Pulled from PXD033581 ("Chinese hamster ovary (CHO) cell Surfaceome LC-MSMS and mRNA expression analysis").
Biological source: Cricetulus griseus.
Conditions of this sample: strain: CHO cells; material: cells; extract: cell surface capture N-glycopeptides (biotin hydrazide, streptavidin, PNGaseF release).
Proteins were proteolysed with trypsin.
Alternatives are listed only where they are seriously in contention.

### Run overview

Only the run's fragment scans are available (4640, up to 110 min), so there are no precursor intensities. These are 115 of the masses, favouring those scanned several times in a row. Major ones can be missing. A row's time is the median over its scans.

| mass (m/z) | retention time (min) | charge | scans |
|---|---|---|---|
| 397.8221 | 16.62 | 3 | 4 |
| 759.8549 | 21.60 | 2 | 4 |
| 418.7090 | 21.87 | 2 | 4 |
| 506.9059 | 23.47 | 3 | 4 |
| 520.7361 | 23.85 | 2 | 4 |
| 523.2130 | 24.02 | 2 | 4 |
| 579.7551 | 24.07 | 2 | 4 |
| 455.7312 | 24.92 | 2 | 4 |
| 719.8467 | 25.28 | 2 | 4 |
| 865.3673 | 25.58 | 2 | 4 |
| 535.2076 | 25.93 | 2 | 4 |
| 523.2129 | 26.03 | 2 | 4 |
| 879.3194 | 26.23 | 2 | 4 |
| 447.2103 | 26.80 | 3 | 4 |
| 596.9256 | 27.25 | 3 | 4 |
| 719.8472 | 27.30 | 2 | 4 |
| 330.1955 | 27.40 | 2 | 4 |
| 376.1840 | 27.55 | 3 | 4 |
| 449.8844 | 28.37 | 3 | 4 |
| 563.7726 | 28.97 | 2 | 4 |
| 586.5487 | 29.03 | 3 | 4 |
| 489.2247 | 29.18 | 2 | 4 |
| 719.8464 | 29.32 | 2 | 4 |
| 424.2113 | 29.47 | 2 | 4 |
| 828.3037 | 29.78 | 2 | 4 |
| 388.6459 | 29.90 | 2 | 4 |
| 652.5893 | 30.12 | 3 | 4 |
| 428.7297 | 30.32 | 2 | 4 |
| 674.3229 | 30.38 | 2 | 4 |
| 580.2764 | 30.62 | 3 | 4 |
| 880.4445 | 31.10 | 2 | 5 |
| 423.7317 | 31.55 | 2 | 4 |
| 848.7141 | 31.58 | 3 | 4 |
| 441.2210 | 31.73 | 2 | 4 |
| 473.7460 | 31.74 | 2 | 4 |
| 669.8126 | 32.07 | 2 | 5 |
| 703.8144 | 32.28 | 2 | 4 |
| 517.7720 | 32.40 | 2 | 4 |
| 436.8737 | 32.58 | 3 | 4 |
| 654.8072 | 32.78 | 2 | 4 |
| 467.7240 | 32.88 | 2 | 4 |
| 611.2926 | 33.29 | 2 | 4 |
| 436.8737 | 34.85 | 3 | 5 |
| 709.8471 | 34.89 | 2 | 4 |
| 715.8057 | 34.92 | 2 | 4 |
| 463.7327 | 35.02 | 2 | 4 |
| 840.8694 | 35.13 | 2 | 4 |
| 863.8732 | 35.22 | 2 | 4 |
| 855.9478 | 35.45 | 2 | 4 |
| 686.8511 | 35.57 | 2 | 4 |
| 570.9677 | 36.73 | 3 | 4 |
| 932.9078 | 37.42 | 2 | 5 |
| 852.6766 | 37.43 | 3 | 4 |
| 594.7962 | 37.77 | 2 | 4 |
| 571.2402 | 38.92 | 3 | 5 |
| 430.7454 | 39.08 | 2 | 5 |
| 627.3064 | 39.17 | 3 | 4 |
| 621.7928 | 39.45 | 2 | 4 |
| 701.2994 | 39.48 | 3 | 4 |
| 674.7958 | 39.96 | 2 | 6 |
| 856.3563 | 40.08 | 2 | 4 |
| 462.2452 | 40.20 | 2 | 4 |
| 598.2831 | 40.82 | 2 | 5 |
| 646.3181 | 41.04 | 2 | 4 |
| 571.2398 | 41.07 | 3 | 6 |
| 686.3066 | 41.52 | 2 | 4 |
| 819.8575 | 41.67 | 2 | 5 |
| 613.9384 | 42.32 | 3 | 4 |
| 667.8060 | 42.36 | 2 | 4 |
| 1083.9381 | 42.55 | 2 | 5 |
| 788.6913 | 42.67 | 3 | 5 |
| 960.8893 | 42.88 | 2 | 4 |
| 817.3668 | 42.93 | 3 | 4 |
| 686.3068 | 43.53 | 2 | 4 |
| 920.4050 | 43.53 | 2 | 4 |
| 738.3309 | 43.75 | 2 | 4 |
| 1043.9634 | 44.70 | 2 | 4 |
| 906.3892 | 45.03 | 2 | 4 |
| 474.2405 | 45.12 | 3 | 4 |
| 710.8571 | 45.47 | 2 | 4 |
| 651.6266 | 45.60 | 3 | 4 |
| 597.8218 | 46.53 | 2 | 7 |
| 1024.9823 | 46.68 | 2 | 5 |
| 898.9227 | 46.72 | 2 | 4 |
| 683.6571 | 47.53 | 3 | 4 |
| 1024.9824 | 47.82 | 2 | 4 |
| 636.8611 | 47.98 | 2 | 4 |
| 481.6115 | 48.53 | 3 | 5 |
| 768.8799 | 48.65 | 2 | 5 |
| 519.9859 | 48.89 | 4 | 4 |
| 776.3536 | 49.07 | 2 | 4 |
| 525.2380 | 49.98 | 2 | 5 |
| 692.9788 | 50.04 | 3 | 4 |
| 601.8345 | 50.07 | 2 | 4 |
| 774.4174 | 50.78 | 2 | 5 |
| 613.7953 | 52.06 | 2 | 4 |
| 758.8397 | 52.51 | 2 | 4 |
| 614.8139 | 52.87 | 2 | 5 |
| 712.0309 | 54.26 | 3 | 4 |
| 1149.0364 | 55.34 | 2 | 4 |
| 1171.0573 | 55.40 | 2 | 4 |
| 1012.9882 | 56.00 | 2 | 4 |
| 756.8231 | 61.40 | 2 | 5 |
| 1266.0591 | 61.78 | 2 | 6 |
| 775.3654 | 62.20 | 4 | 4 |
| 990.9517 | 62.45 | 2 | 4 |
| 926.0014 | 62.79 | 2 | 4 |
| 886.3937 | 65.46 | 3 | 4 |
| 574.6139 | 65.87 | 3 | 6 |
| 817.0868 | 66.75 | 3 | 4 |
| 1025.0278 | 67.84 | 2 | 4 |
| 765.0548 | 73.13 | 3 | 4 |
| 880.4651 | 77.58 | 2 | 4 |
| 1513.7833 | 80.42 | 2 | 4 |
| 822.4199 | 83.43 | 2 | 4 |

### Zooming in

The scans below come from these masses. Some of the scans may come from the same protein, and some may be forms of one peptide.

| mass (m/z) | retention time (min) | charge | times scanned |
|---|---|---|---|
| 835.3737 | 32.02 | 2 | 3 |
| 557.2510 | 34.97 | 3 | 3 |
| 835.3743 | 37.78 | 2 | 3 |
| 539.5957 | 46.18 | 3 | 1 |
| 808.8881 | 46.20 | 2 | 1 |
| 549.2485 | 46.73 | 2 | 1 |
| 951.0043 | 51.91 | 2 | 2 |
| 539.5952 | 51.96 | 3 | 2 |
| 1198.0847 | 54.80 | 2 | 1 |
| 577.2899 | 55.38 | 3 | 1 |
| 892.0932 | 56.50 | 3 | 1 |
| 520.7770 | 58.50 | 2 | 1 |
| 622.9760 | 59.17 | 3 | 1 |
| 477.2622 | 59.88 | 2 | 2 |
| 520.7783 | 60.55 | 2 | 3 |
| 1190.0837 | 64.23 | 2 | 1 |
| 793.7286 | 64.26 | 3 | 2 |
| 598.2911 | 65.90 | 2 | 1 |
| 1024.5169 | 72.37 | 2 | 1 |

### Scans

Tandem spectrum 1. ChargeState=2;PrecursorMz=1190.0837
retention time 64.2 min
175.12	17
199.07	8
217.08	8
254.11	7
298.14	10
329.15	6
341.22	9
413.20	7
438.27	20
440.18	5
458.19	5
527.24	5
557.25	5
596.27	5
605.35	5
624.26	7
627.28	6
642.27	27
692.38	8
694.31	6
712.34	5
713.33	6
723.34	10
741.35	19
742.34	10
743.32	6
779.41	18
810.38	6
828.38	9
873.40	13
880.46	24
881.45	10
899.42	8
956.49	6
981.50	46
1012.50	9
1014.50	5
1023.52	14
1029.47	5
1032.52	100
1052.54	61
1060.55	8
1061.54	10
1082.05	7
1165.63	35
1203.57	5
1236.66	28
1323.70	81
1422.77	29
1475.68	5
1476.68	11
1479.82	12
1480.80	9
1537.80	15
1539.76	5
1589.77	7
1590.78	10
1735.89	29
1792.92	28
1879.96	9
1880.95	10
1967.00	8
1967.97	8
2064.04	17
Candidate: ESVPSSGPTN(deam)VSALATTSSSMLVR
Certainty: 0.99
Peak identities: y21(2+) (1032.52), y13 (1323.70), y10 (1052.54), y9 (981.50), y11 (1165.63), y14 (1422.77), y17 (1735.89), y12 (1236.66), y18 (1792.92), y8 (880.46), b8 (741.35), y7 (779.41), y1 (175.12), y21 (2064.04), y15 (1537.80), y21-H2O(2+) (1023.52), b8-H2O (723.34), b3-H2O (298.14), b2 (217.08), b2-H2O (199.07), y6 (692.38), b4 (413.20), y22(2+) (1082.05), int PSSG (329.15), y5 (605.35)

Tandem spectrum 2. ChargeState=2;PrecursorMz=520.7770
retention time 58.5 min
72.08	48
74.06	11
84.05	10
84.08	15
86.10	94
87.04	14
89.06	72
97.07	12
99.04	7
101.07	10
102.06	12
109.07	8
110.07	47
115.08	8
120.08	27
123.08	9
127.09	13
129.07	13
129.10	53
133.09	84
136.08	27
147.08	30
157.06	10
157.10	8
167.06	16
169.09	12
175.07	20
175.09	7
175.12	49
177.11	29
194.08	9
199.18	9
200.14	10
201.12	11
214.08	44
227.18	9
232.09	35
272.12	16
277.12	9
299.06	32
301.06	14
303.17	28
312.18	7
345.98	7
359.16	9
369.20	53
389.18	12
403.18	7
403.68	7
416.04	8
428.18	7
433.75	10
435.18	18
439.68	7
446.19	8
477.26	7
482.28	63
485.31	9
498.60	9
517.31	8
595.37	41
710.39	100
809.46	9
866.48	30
Candidate: SSGVDIIGHR
Certainty: 0.99
Peak identities: y6 (710.39), Imm-L/I (86.10), y4 (482.28), y3 (369.20), int GV-CO (129.10), y1 (175.12), Imm-V (72.08), Imm-H (110.07), b3-H2O (214.08), y5 (595.37), b3 (232.09), a2 (147.08), y8 (866.48), b2 (175.07), int GVD (272.12), y8(2+) (433.75), b2-H2O (157.06), int SGVD (359.16), y7 (809.46), int II (227.18), int II-CO (199.18), b5 (446.19), int GV (157.10), y2 (312.18), y9(2+) (477.26), b5-H2O (428.18)

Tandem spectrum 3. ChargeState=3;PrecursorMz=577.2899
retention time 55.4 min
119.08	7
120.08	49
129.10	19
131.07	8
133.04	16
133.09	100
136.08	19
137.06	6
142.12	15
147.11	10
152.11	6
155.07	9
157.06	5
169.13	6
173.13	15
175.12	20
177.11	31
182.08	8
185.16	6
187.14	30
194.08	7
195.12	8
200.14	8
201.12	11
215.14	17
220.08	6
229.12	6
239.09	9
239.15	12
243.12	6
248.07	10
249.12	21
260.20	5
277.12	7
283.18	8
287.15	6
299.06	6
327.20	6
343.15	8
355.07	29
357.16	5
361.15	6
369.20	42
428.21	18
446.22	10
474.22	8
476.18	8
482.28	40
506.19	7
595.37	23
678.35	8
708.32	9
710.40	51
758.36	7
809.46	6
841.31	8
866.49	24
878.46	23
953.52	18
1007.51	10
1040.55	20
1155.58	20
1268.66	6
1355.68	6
Compared with scan 2, the neutral mass is about 689.31 Da heavier. Recurring here: that scan's y1, y3, y4, y5, y6 and y8.
Candidate: LTC[+58.0055]SLNSSGVDIIGHR
Certainty: 0.90
Peak identities: y6 (710.40), y3 (369.20), y4 (482.28), a2 (187.14), y8 (866.49), y5 (595.37), y1 (175.12), y10 (1040.55), y9 (953.52), b2 (215.14), int C[+58.0055]SLN (476.18), y14(2+) (758.36)

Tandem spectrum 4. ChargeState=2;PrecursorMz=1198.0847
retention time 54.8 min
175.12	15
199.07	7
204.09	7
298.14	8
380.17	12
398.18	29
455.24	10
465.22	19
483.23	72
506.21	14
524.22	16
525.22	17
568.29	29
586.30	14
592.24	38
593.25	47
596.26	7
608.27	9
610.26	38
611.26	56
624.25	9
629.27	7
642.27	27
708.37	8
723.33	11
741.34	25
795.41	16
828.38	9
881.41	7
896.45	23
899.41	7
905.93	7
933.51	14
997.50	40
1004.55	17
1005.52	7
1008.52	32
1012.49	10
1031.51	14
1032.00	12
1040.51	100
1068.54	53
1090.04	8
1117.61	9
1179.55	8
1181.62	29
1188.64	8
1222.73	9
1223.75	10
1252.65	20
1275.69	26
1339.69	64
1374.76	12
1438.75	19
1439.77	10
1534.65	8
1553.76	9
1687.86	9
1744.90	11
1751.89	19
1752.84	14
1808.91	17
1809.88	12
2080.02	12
Relative to scan 1, the neutral mass is about 16.00 Da heavier. The peaks in common include scan 1's b8 and y1. Shifted by that mass: scan 1's y6 to 708.37, y7 to 795.41, y8 to 896.45, y9 to 997.50, y10 to 1068.54.
Candidate: ESVPSSGPTN(deam)VSALATTSSSM(ox)LVR
Certainty: 0.98
Peak identities: y21(2+) (1040.51), y13 (1339.69), y10 (1068.54), y9 (997.50), y21-CH4SO(2+) (1008.52), y11 (1181.62), y13-CH4SO (1275.69), b8 (741.34), y8 (896.45), y12 (1252.65), y14 (1438.75), y17 (1751.89), y18 (1808.91), y7 (795.41), y1 (175.12), y21-H2O(2+) (1031.51), y9-CH4SO (933.51), y21-NH3(2+) (1032.00), y14-CH4SO (1374.76), y21 (2080.02), y18-CH4SO (1744.90), b8-H2O (723.33), y15 (1553.76), y6 (708.37), y22(2+) (1090.04), b3-H2O (298.14), b2-H2O (199.07)

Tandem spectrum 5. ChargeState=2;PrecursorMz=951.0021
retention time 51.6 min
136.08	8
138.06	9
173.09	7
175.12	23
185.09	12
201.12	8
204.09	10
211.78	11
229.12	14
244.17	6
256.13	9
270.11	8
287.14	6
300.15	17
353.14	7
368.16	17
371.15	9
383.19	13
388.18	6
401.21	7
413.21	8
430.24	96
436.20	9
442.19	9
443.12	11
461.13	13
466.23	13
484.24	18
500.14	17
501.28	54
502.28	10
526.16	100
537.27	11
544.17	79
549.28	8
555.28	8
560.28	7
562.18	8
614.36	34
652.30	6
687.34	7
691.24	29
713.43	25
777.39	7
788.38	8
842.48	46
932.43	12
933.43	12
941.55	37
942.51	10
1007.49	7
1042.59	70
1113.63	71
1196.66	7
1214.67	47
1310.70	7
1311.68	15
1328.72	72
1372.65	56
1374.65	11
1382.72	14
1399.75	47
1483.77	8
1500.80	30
Candidate: LN(deam)ATTANTATVEVLAPSAR
Certainty: 0.98
Peak identities: y4 (430.24), y13 (1328.72), y11 (1113.63), y10 (1042.59), y5 (501.28), y14 (1399.75), y12 (1214.67), y8 (842.48), y9 (941.55), y6 (614.36), y15 (1500.80), y7 (713.43), y1 (175.12), b5-H2O (484.24), b3 (300.15), y13-NH3 (1311.68), b2 (229.12), b14-H2O (1382.72), b4-H2O (383.19), int PS (185.09), int APS (256.13), b6-H2O (555.28), b8 (788.38), y4-NH3 (413.21), y15-NH3 (1483.77), a2 (201.12), b4 (401.21), y12-H2O (1196.66), y13-H2O (1310.70), int AT (173.09), int TAN (287.14), int TTAN (388.18)

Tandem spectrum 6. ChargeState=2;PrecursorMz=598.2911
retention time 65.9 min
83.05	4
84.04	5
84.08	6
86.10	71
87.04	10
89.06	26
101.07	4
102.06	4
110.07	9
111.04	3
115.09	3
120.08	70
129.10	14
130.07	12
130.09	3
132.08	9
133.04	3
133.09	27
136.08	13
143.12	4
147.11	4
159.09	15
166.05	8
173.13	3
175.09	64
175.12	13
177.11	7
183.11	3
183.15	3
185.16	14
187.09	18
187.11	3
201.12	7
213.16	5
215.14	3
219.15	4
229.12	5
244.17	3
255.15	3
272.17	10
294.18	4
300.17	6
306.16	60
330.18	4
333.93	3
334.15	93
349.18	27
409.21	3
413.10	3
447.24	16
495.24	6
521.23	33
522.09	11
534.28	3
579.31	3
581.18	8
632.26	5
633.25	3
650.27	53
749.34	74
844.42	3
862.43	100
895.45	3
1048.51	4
Candidate: FWLVEGN(deam)SSR
Certainty: 0.98
Peak identities: y8 (862.43), b2 (334.15), y7 (749.34), Imm-L/I (86.10), Imm-F (120.08), a2 (306.16), y6 (650.27), y5 (521.23), y3 (349.18), b3 (447.24), Imm-W (159.09), int LV-CO (185.16), y1 (175.12), int WL-CO (272.17), int VE-CO (201.12), int WL (300.17), int VE (229.12), Imm-E-H2O (84.04), int LV (213.16), y6-H2O (632.26), Imm-E (102.06), y9 (1048.51), y8-H2O (844.42)

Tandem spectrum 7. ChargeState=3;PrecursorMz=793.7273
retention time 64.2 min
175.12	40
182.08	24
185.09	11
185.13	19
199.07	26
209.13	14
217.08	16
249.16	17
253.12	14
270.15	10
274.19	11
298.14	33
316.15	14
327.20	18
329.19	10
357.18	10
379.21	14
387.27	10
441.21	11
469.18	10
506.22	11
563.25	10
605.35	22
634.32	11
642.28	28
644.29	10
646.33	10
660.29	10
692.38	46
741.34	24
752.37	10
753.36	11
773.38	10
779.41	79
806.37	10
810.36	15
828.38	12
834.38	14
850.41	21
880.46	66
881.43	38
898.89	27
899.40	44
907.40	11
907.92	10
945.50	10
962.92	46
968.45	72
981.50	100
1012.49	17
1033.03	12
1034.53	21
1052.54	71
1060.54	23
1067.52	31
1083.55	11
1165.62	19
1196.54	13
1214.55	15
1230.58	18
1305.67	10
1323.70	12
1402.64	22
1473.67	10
The same neutral mass as scan 1, at another charge and at about the same time. Shared peaks include that scan's y5, y6, y7, y8, y9, y10, y11 and y13.
Candidate: ESVPSSGPTN(deam)VSALATTSSSMLVR
Certainty: 0.90
Peak identities: y9 (981.50), y7 (779.41), y10 (1052.54), y8 (880.46), y6 (692.38), y1 (175.12), b3-H2O (298.14), b2-H2O (199.07), b8 (741.34), y5 (605.35), y10-H2O (1034.53), y11 (1165.62), int AL (185.13), b2 (217.08), b13 (1214.55), b3 (316.15), b13-H2O (1196.54), y13 (1323.70), int PS (185.09), y2 (274.19), y13-H2O (1305.67), y3 (387.27), b7 (644.29)

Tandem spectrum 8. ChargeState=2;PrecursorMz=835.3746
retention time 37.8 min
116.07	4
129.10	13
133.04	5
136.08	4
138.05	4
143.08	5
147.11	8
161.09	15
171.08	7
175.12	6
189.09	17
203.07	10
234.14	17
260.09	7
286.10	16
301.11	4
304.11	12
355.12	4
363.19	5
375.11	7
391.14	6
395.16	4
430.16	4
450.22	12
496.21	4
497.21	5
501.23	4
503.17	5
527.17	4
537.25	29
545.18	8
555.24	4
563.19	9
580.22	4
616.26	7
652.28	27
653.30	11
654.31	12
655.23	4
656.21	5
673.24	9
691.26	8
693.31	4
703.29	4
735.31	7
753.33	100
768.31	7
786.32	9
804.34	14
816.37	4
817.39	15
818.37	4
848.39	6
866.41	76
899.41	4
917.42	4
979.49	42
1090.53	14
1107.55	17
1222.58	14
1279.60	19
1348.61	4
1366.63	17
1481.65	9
Candidate: TSDSGDQLITN(deam)SSESK
Certainty: 0.99
Peak identities: y7 (753.33), y8 (866.41), y9 (979.49), y5 (537.25), y6 (652.28), y12 (1279.60), y13 (1366.63), b2 (189.09), y10 (1107.55), y2 (234.14), b3-H2O (286.10), a2 (161.09), b8 (804.34), y10-NH3 (1090.53), y11 (1222.58), y1-H2O (129.10), b3 (304.11), y4 (450.22), int SD (203.07), b8-H2O (786.32), y14 (1481.65), b7-H2O (673.24), b6 (563.19), y1 (147.11), b6-H2O (545.18), b7 (691.26), int DSG (260.09), y7-H2O (735.31), b2-H2O (171.08), int DSGD (375.11), y8-H2O (848.39), b4 (391.14), y3 (363.19), b9-H2O (899.41), b5-H2O (430.16), y13-H2O (1348.61), int GDQ (301.11), b9 (917.42)

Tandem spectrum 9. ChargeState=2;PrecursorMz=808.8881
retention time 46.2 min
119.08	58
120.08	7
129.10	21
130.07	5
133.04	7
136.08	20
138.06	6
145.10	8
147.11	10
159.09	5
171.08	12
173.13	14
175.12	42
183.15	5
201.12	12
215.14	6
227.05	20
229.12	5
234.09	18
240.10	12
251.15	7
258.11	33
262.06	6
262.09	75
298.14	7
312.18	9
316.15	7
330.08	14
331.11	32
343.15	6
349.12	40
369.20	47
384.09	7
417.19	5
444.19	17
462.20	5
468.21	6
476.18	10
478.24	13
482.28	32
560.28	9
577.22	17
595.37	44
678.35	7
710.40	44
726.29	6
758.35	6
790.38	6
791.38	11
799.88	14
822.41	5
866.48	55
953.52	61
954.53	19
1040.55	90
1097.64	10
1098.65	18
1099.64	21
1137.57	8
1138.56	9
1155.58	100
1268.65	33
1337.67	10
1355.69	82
Relative to scan 3, this peptide measures about 113.09 Da lighter. Shared peaks include that scan's y1, y3, y4, y5, y6, y8, y9 and y10.
Candidate: TC[+58.0055]SLNSSGVDIIGHR
Certainty: 0.90
Peak identities: y10 (1040.55), y9 (953.52), y8 (866.48), y3 (369.20), y5 (595.37), y6 (710.40), y1 (175.12), y4 (482.28), b5 (577.22), parent-H2O(2+) (799.88), int C[+58.0055]SLN (476.18), y2 (312.18), y11-NH3 (1137.57)

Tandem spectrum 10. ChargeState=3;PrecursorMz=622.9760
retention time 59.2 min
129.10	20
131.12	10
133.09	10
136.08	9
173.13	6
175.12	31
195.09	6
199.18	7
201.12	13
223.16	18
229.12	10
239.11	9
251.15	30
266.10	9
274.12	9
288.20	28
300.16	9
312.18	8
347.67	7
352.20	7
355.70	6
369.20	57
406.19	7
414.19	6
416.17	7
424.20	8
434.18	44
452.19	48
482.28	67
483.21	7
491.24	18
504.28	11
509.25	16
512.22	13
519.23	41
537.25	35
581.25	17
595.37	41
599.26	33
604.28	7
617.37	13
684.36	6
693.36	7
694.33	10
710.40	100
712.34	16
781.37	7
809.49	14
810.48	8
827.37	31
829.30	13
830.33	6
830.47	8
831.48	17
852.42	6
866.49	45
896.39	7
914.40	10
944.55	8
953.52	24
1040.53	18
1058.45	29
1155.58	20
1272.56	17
Against scan 3, the neutral mass is about 137.06 Da heavier. Recurring here: that scan's y1, y3, y4, y5, y6, y8 and y9. Moved by the same mass: scan 3's b2 to 352.20 (b3 here).
Candidate: HLTC[+58.0055]SLNSSGVDIIGHR
Certainty: 0.90
Peak identities: y6 (710.40), y4 (482.28), y3 (369.20), y8 (866.49), y5 (595.37), y1 (175.12), b7 (827.37), b2 (251.15), b10 (1058.45), y9 (953.52), a2 (223.16), b12 (1272.56), int SL (201.12), b8 (914.40), y2 (312.18), b8-H2O (896.39), b3 (352.20), y6-NH3 (693.36), int GH (195.09), y6(2+) (355.70), b7(2+) (414.19), int SL-CO (173.13)

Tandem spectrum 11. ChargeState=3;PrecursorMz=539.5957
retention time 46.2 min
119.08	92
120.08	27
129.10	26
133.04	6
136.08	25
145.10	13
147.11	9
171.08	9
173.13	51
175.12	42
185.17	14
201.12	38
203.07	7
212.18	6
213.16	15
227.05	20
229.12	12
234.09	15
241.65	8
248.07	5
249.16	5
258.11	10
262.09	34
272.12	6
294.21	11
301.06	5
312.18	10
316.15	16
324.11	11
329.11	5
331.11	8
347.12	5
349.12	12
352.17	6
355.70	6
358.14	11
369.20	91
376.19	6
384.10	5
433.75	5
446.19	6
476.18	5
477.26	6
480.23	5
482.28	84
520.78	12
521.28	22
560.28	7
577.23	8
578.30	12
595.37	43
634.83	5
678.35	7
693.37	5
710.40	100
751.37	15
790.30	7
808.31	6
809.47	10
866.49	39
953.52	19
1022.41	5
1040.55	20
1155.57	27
The same neutral mass as scan 9, in a different charge state and at about the same time. The peaks in common include scan 9's y2, y3, y4, y5, y6, y8, y9 and y10.
Candidate: TC[+58.0055]SLNSSGVDIIGHR
Certainty: 0.90
Peak identities: y6 (710.40), y3 (369.20), y4 (482.28), int SL-CO (173.13), y5 (595.37), y1 (175.12), y8 (866.49), int SL (201.12), y10 (1040.55), y9 (953.52), int DI (229.12), y10(2+) (520.78), y2 (312.18), y7 (809.47), b5 (577.23), y4(2+) (241.65), b8-H2O (790.30), b8 (808.31), y9(2+) (477.26), y6(2+) (355.70), y3-NH3 (352.17), int GVD (272.12), y8(2+) (433.75), b10 (1022.41), y6-NH3 (693.37), int C[+58.0055]SLN (476.18)

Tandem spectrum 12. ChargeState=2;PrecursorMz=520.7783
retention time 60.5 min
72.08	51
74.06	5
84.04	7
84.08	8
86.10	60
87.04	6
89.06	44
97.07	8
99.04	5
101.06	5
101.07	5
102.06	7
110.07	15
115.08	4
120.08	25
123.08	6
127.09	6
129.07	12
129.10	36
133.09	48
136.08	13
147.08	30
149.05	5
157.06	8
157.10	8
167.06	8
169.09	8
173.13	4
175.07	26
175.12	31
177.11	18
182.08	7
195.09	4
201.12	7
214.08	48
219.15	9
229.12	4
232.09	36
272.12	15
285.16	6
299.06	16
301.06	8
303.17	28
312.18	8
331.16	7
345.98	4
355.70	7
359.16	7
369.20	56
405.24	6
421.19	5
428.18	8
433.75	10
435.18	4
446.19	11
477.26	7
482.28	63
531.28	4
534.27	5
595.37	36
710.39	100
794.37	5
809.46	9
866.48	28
The same precursor as scan 2, but 2 min later. The peaks in common include that scan's y3, y4, y5, y6, y7, y8, y8(2+) and y9(2+).
Candidate: SSGVDIIGHR
Certainty: 0.99
Peak identities: y6 (710.39), y4 (482.28), Imm-L/I (86.10), y3 (369.20), Imm-V (72.08), b3-H2O (214.08), b3 (232.09), int GV-CO (129.10), y5 (595.37), y1 (175.12), a2 (147.08), a4 (303.17), y8 (866.48), b2 (175.07), Imm-H (110.07), int GVD (272.12), b5 (446.19), y8(2+) (433.75), y7 (809.46), y2 (312.18), b2-H2O (157.06), b5-H2O (428.18), int GV (157.10), y6(2+) (355.70), int SGVD (359.16), b4 (331.16), y9(2+) (477.26), int DI-CO (201.12), y7(2+) (405.24), int DI (229.12), int GH (195.09)

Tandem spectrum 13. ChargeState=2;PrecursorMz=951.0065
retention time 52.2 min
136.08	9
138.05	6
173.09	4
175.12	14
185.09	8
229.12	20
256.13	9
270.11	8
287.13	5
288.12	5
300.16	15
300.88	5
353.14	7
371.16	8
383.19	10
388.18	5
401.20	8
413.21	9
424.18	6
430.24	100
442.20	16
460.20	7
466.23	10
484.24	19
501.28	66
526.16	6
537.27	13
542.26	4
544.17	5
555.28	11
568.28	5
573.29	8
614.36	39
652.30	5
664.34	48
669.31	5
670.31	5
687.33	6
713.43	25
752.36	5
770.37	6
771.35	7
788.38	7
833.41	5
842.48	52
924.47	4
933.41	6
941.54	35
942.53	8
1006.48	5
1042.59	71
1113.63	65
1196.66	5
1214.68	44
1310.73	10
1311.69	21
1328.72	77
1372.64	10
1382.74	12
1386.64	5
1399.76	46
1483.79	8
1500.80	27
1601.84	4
Same precursor as scan 5. Shared peaks include scan 5's y8, y9, y10, y11, y12, y13, y14 and y15.
Candidate: LN(deam)ATTANTATVEVLAPSAR
Certainty: 0.98
Peak identities: y4 (430.24), y13 (1328.72), y10 (1042.59), y5 (501.28), y11 (1113.63), y8 (842.48), y14 (1399.76), y12 (1214.68), y6 (614.36), y9 (941.54), y15 (1500.80), y7 (713.43), y13-NH3 (1311.69), b2 (229.12), b5-H2O (484.24), b3 (300.16), y1 (175.12), b6-H2O (555.28), b4-H2O (383.19), int APS (256.13), y4-NH3 (413.21), b4 (401.20), int PS (185.09), int N(deam)AT-H2O (270.11), b6 (573.29), b8-NH3 (771.35), b8 (788.38), b8-H2O (770.37), b7 (687.33), int TAN (287.13), int N(deam)AT (288.12), b7-NH3 (670.31), b7-H2O (669.31), int TTAN (388.18), y12-H2O (1196.66), int AT (173.09), y16 (1601.84)

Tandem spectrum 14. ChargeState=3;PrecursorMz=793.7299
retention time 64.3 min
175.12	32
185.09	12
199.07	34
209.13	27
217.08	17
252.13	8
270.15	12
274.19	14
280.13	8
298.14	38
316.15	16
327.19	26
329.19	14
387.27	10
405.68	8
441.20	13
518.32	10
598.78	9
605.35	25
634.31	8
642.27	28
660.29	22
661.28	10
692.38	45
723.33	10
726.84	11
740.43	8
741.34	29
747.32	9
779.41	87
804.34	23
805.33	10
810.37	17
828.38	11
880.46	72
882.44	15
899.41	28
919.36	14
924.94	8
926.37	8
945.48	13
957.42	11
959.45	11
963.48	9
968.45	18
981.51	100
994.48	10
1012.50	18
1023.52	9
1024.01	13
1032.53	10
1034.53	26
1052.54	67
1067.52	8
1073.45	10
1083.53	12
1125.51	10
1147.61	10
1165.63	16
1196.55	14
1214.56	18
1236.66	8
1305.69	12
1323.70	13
Same precursor as scan 7 and at about the same time. Recurring here: that scan's y5, y6, y7, y8, y9, y10, y11 and y13.
Candidate: ESVPSSGPTN(deam)VSALATTSSSMLVR
Certainty: 0.95
Peak identities: y9 (981.51), y7 (779.41), y8 (880.46), y10 (1052.54), y6 (692.38), b3-H2O (298.14), b2-H2O (199.07), y1 (175.12), b8 (741.34), y10-H2O (1034.53), y5 (605.35), b13 (1214.56), b2 (217.08), b3 (316.15), y11 (1165.63), b13-H2O (1196.55), y2 (274.19), y21-NH3(2+) (1024.01), y13 (1323.70), int PS (185.09), y13-H2O (1305.69), b10 (957.42), b8-H2O (723.33), y3 (387.27), y11-H2O (1147.61), b12-H2O (1125.51), y21(2+) (1032.53), y21-H2O(2+) (1023.52), y12 (1236.66)

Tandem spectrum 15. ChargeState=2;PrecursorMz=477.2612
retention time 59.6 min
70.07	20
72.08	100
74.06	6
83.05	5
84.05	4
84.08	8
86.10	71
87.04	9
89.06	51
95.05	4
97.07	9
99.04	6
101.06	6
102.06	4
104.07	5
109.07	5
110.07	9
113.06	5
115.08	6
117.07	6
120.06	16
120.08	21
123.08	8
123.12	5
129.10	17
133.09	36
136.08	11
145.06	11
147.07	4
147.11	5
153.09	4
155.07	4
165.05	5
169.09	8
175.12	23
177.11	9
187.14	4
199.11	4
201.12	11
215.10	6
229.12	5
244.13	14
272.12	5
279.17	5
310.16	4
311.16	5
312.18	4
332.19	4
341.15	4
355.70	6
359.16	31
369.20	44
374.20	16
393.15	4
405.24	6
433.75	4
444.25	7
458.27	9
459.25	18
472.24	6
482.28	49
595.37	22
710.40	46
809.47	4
Compared with scan 2, this peptide measures about 87.03 Da lighter. The peaks in common include scan 2's y1, y2, y3, y4, y5, y6, y7 and y8(2+). Shifted by that mass: scan 2's b3 to 145.06 (b2 here), b5 to 359.16 (b4 here).
Candidate: SGVDIIGHR
Certainty: 0.99
Peak identities: Imm-V (72.08), Imm-L/I (86.10), y4 (482.28), y6 (710.40), y3 (369.20), b4 (359.16), y1 (175.12), y5 (595.37), b3 (244.13), int DI-CO (201.12), b2 (145.06), Imm-H (110.07), a5 (444.25), y6(2+) (355.70), b5 (472.24), y7(2+) (405.24), a2 (117.07), int VD (215.10), int DI (229.12), int GVD (272.12), y8(2+) (433.75), b4-H2O (341.15), y2 (312.18), y7 (809.47)

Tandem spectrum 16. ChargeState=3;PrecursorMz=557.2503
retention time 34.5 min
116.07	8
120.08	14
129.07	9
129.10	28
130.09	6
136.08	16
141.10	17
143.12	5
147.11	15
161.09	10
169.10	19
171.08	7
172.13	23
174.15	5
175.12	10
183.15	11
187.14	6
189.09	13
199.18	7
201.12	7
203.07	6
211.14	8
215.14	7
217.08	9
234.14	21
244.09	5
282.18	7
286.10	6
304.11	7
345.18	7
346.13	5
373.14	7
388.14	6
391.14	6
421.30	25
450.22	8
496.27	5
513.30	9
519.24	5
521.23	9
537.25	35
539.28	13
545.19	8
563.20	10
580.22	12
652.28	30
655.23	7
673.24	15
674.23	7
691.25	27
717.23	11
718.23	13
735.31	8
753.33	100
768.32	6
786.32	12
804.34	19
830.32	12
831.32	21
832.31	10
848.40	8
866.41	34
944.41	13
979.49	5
Same neutral mass as scan 8, at another charge, but 3 min earlier. Recurring here: that scan's y1, y2, y4, y5, y6, y7, y8 and y9.
Candidate: TSDSGDQLITN(deam)SSESK
Certainty: 0.99
Peak identities: y7 (753.33), y5 (537.25), y8 (866.41), y6 (652.28), y1-H2O (129.10), b7 (691.25), y2 (234.14), b8 (804.34), b7-H2O (673.24), y1 (147.11), b2 (189.09), b8-H2O (786.32), a2 (161.09), b6 (563.20), int TN(deam) (217.08), b6-H2O (545.19), y7-H2O (735.31), y8-H2O (848.40), y4 (450.22), b3 (304.11), int IT (215.14), b4-H2O (373.14), y3-H2O (345.18), b2-H2O (171.08), int SD (203.07), b3-H2O (286.10), b4 (391.14), y1-NH3 (130.09), int SGDQ (388.14), int IT-CO (187.14), int DQ (244.09), y5-H2O (519.24), y9 (979.49)

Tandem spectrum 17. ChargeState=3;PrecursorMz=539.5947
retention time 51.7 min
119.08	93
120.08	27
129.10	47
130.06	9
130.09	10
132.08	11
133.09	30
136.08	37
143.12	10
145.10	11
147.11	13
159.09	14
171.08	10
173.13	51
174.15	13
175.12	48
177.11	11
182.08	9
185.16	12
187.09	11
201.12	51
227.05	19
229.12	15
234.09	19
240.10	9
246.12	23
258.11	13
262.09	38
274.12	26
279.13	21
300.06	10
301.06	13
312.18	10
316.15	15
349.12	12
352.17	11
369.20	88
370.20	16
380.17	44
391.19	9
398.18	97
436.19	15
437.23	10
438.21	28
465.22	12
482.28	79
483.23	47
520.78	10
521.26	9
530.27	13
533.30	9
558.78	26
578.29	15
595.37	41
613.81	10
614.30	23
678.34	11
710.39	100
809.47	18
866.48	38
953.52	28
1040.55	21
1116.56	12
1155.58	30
Same neutral mass as scan 9, at another charge, but 6 min later. Recurring here: scan 9's y2, y3, y4, y5, y6, y8, y9 and y10.
Candidate: TC[+58.0055]SLNSSGVDIIGHR
Certainty: 0.90
Peak identities: y6 (710.39), y3 (369.20), y4 (482.28), y1 (175.12), y5 (595.37), y8 (866.48), y9 (953.52), y10 (1040.55), y7 (809.47), y3-NH3 (352.17), y2 (312.18), y10(2+) (520.78)

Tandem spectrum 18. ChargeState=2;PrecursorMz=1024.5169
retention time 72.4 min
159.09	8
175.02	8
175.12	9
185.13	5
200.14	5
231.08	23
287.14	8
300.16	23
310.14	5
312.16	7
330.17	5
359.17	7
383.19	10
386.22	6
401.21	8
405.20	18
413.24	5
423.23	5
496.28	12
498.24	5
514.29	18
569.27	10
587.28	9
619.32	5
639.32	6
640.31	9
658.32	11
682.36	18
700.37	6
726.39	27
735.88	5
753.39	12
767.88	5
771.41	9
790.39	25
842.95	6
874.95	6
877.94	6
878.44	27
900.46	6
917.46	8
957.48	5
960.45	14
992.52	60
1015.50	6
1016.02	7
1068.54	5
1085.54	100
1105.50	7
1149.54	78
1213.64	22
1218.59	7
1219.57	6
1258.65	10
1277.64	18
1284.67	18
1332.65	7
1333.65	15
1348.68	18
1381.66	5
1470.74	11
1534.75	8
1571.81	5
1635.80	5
Candidate: AIN(deam)LTWAKPFDGNSPLM(ox)R
Certainty: 0.98
Peak identities: y10-CH4SO (1085.54), y10 (1149.54), parent-CH4SO(2+) (992.52), y7-CH4SO (726.39), y7 (790.39), b3 (300.16), y11-CH4SO (1213.64), y12 (1348.68), y12-CH4SO (1284.67), b5 (514.29), b6-H2O (682.36), y11 (1277.64), b5-H2O (496.28), b7-H2O (753.39), y13-CH4SO (1470.74), b11 (1258.65), y1 (175.12), b7 (771.41), Imm-W (159.09), y13 (1534.75), int TWA (359.17), int N(deam)LT-H2O (312.16), y15(2+) (874.95), b6 (700.37), int WAK (386.22), y15-CH4SO(2+) (842.95), y11(2+) (639.32), y14-CH4SO (1571.81), int N(deam)LT (330.17), y13-CH4SO(2+) (735.88), y13(2+) (767.88), b2 (185.13), y14 (1635.80), b4 (413.24), y5 (619.32)

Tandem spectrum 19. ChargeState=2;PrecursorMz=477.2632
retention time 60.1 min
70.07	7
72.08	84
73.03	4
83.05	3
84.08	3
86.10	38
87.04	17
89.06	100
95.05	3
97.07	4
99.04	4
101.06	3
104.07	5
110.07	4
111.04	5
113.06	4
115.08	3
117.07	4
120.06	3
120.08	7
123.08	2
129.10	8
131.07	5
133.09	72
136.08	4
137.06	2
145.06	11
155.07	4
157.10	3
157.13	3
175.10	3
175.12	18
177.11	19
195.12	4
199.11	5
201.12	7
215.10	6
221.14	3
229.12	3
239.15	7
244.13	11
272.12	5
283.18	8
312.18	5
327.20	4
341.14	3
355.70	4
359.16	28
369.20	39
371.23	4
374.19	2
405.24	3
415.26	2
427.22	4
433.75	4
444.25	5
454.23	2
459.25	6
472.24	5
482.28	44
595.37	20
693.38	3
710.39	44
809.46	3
The same precursor as scan 15. The peaks in common include scan 15's y3, y4, y5, y6, y6(2+), y7, y7(2+) and y8(2+).
Candidate: SGVDIIGHR
Certainty: 0.99
Peak identities: Imm-V (72.08), y6 (710.39), y4 (482.28), y3 (369.20), Imm-L/I (86.10), b4 (359.16), y5 (595.37), y1 (175.12), b3 (244.13), b2 (145.06), int GV-CO (129.10), int DI-CO (201.12), int VD (215.10), a5 (444.25), b5 (472.24), int GVD (272.12), y2 (312.18), y6(2+) (355.70), y8(2+) (433.75), a2 (117.07), Imm-H (110.07), y7(2+) (405.24), int DI (229.12), b4-H2O (341.14), y7 (809.46), int GV (157.10), b5-H2O (454.23)

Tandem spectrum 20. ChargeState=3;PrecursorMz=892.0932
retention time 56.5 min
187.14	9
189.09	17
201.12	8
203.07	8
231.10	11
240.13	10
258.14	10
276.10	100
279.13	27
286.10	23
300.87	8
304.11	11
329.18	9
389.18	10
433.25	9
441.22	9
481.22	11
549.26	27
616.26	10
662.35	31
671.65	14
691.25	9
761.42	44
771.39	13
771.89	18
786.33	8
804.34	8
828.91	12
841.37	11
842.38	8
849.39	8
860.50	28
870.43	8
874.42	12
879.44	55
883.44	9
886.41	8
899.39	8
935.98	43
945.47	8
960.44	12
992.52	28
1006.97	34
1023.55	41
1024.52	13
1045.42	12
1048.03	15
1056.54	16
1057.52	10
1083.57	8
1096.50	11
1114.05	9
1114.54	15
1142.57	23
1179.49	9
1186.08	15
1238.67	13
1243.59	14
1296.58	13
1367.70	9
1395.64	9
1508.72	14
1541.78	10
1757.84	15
Against scan 8, the neutral mass is about 1004.52 Da heavier. The peaks in common include that scan's b2, b3, b7 and b8. Moved by the same mass: that scan's y2 to 1238.67 (y11 here), y3 to 1367.70 (y12 here), y5 to 1541.78 (y14 here), y7 to 1757.84 (y16 here).
Candidate: TSDSGDQLITN(deam)SSESKYVVISTADR
Certainty: 0.98
Peak identities: y16(2+) (879.44), y7 (761.42), y17(2+) (935.98), y9 (1023.55), b19(2+) (1006.97), y6 (662.35), y18(2+) (992.52), y8 (860.50), y5 (549.26), y21(2+) (1142.57), b3-H2O (286.10), y14(2+) iso1 (771.89), b2 (189.09), y19(2+) (1056.54), y16 (1757.84), y19-NH3(2+) (1048.03), y22(2+) (1186.08), y23(2+) (1243.59), y14(2+) (771.39), y11 (1238.67), y15(2+) (828.91), b3 (304.11), y14 (1541.78), y12 (1367.70), y20(2+) (1114.05), b7 (691.25), parent-NH3(3+) (886.41), b8-H2O (786.33), int IS (201.12), b8 (804.34), y16-H2O(2+) (870.43), b17-NH3(2+) (899.39), int SD (203.07)

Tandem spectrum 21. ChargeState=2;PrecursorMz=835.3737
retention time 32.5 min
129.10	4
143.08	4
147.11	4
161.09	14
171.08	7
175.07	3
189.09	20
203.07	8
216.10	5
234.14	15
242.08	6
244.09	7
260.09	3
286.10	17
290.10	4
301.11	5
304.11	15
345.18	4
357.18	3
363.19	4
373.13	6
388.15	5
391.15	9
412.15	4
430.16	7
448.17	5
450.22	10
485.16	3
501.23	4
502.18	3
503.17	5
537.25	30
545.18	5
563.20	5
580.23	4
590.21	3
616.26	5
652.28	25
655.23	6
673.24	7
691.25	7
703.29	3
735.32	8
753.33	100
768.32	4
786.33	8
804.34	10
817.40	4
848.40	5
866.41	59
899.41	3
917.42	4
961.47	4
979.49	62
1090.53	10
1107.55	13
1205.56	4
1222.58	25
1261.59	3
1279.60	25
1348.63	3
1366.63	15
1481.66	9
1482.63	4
Same precursor as scan 8, but 5 min earlier. The peaks in common include that scan's y7, y8, y9, y10, y11, y12, y13 and y14.
Candidate: TSDSGDQLITN(deam)SSESK
Certainty: 0.99
Peak identities: y7 (753.33), y9 (979.49), y8 (866.41), y5 (537.25), y12 (1279.60), y11 (1222.58), y6 (652.28), b2 (189.09), b3-H2O (286.10), y2 (234.14), b3 (304.11), y13 (1366.63), a2 (161.09), y10 (1107.55), y4 (450.22), y10-NH3 (1090.53), b8 (804.34), y14 (1481.66), b4 (391.15), int SD (203.07), y7-H2O (735.32), b8-H2O (786.33), b7-H2O (673.24), b7 (691.25), b2-H2O (171.08), int DQ (244.09), b5-H2O (430.16), int DSG-H2O (242.08), b4-H2O (373.13), int GDQ (301.11), y8-H2O (848.40), int SGDQ (388.15), b6 (563.20), b5 (448.17), b6-H2O (545.18), int DQ-CO (216.10), y1-H2O (129.10), y3 (363.19), y1 (147.11), y3-H2O (345.18), int SDS (290.10), b9 (917.42), b9-H2O (899.41), y12-H2O (1261.59), int DQL (357.18), int DSG (260.09), int SS (175.07), y13-H2O (1348.63)

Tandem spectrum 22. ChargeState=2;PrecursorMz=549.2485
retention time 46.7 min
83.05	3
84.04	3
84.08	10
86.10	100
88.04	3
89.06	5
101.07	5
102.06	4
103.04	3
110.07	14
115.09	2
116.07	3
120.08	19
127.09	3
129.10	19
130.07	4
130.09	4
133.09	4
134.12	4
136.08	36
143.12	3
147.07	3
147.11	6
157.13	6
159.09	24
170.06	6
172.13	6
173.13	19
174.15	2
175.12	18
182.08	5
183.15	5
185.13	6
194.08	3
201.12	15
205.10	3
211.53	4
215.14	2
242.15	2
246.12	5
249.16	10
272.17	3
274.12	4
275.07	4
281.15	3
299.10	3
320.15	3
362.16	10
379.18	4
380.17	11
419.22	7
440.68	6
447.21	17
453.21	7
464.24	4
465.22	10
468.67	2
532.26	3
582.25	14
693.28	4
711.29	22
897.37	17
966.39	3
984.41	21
Candidate: ISWEEYN(deam)R
Certainty: 0.98
Peak identities: Imm-L/I (86.10), Imm-Y (136.08), Imm-W (159.09), y5 (711.29), y7 (984.41), a2 (173.13), y1 (175.12), y6 (897.37), b2 (201.12), y4 (582.25), y3 (453.21), y6-NH3(2+) (440.68), int SW-CO (246.12), Imm-E (102.06), int SW (274.12), y5-H2O (693.28), Imm-E-H2O (84.04), y7-H2O (966.39)

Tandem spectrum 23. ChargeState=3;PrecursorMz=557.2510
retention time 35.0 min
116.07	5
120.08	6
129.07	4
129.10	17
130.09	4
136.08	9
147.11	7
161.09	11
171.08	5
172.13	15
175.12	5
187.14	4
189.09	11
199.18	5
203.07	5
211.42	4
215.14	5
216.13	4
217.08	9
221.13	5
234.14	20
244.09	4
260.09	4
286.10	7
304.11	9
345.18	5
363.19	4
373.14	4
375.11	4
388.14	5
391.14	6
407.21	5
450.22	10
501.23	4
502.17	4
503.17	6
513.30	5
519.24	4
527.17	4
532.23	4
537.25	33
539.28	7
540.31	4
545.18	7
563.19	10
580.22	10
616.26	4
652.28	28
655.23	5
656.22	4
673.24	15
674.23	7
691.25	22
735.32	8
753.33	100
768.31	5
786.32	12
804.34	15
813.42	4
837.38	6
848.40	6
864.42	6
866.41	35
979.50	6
The same neutral mass as scan 21, at another charge, but 2 min later. Recurring here: scan 21's y2, y3, y4, y5, y6, y7, y8 and y9.
Candidate: TSDSGDQLITN(deam)SSESK
Certainty: 0.99
Peak identities: y7 (753.33), y8 (866.41), y5 (537.25), y6 (652.28), b7 (691.25), y2 (234.14), y1-H2O (129.10), b8 (804.34), b7-H2O (673.24), b8-H2O (786.32), a2 (161.09), b2 (189.09), b6 (563.19), y4 (450.22), int TN(deam) (217.08), b3 (304.11), y7-H2O (735.32), y1 (147.11), b6-H2O (545.18), b3-H2O (286.10), b4 (391.14), y9 (979.50), y8-H2O (848.40), b2-H2O (171.08), int SGDQ (388.14), int IT (215.14), int SD (203.07), y3-H2O (345.18), int DQ (244.09), y1-NH3 (130.09), int DSG (260.09), y3 (363.19), int DSGD (375.11), b4-H2O (373.14), y5-H2O (519.24), int IT-CO (187.14), y2-H2O (216.13)

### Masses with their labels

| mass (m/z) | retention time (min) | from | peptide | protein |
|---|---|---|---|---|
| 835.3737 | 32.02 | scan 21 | TSDSGDQLITN(deam)SSESK | BSG |
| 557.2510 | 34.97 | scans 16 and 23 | TSDSGDQLITN(deam)SSESK | BSG |
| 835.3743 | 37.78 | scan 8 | TSDSGDQLITN(deam)SSESK | BSG |
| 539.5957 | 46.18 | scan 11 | TC[+58.0055]SLNSSGVDIIGHR | BSG |
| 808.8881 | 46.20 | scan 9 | TC[+58.0055]SLNSSGVDIIGHR | BSG |
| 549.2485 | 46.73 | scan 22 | ISWEEYN(deam)R | Sidekick cell adhesion molecule 2 (A0A8C2N4C6) |
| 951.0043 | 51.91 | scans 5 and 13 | LN(deam)ATTANTATVEVLAPSAR | Sidekick cell adhesion molecule 2 (A0A8C2N4C6) |
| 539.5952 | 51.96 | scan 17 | TC[+58.0055]SLNSSGVDIIGHR | BSG |
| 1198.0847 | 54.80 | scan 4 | ESVPSSGPTN(deam)VSALATTSSSM(ox)LVR | Sidekick cell adhesion molecule 2 (A0A8C2N4C6) |
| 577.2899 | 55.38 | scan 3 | LTC[+58.0055]SLNSSGVDIIGHR | BSG |
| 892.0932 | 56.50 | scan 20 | TSDSGDQLITN(deam)SSESKYVVISTADR | BSG |
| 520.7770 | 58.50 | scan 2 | SSGVDIIGHR | BSG |
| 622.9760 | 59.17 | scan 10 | HLTC[+58.0055]SLNSSGVDIIGHR | BSG |
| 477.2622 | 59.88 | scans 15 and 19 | SGVDIIGHR | BSG |
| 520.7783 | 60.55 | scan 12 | SSGVDIIGHR | BSG |
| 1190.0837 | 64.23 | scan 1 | ESVPSSGPTN(deam)VSALATTSSSMLVR | Sidekick cell adhesion molecule 2 (A0A8C2N4C6) |
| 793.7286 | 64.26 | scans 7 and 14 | ESVPSSGPTN(deam)VSALATTSSSMLVR | Sidekick cell adhesion molecule 2 (A0A8C2N4C6) |
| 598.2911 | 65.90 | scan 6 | FWLVEGN(deam)SSR | Sidekick cell adhesion molecule 2 (A0A8C2N4C6) |
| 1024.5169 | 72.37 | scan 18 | AIN(deam)LTWAKPFDGNSPLM(ox)R | Sidekick cell adhesion molecule 2 (A0A8C2N4C6) |

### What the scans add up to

- Scans 1, 4, 5, 6, 7, 13, 14, 18 and 22: 5 peptides of Sidekick cell adhesion molecule 2 (A0A8C2N4C6). These scans cover residues 610-627, 933-940, 1199-1222, 1253-1262 and 1343-1361 of its 2175 residues.
- Scans 2, 3, 8, 9, 10, 11, 12, 15, 16, 17, 19, 20, 21 and 23: 7 peptides of Basigin (BSG, Q99PA3). These scans cover residues 17-33 and 122-146 of its 249 residues.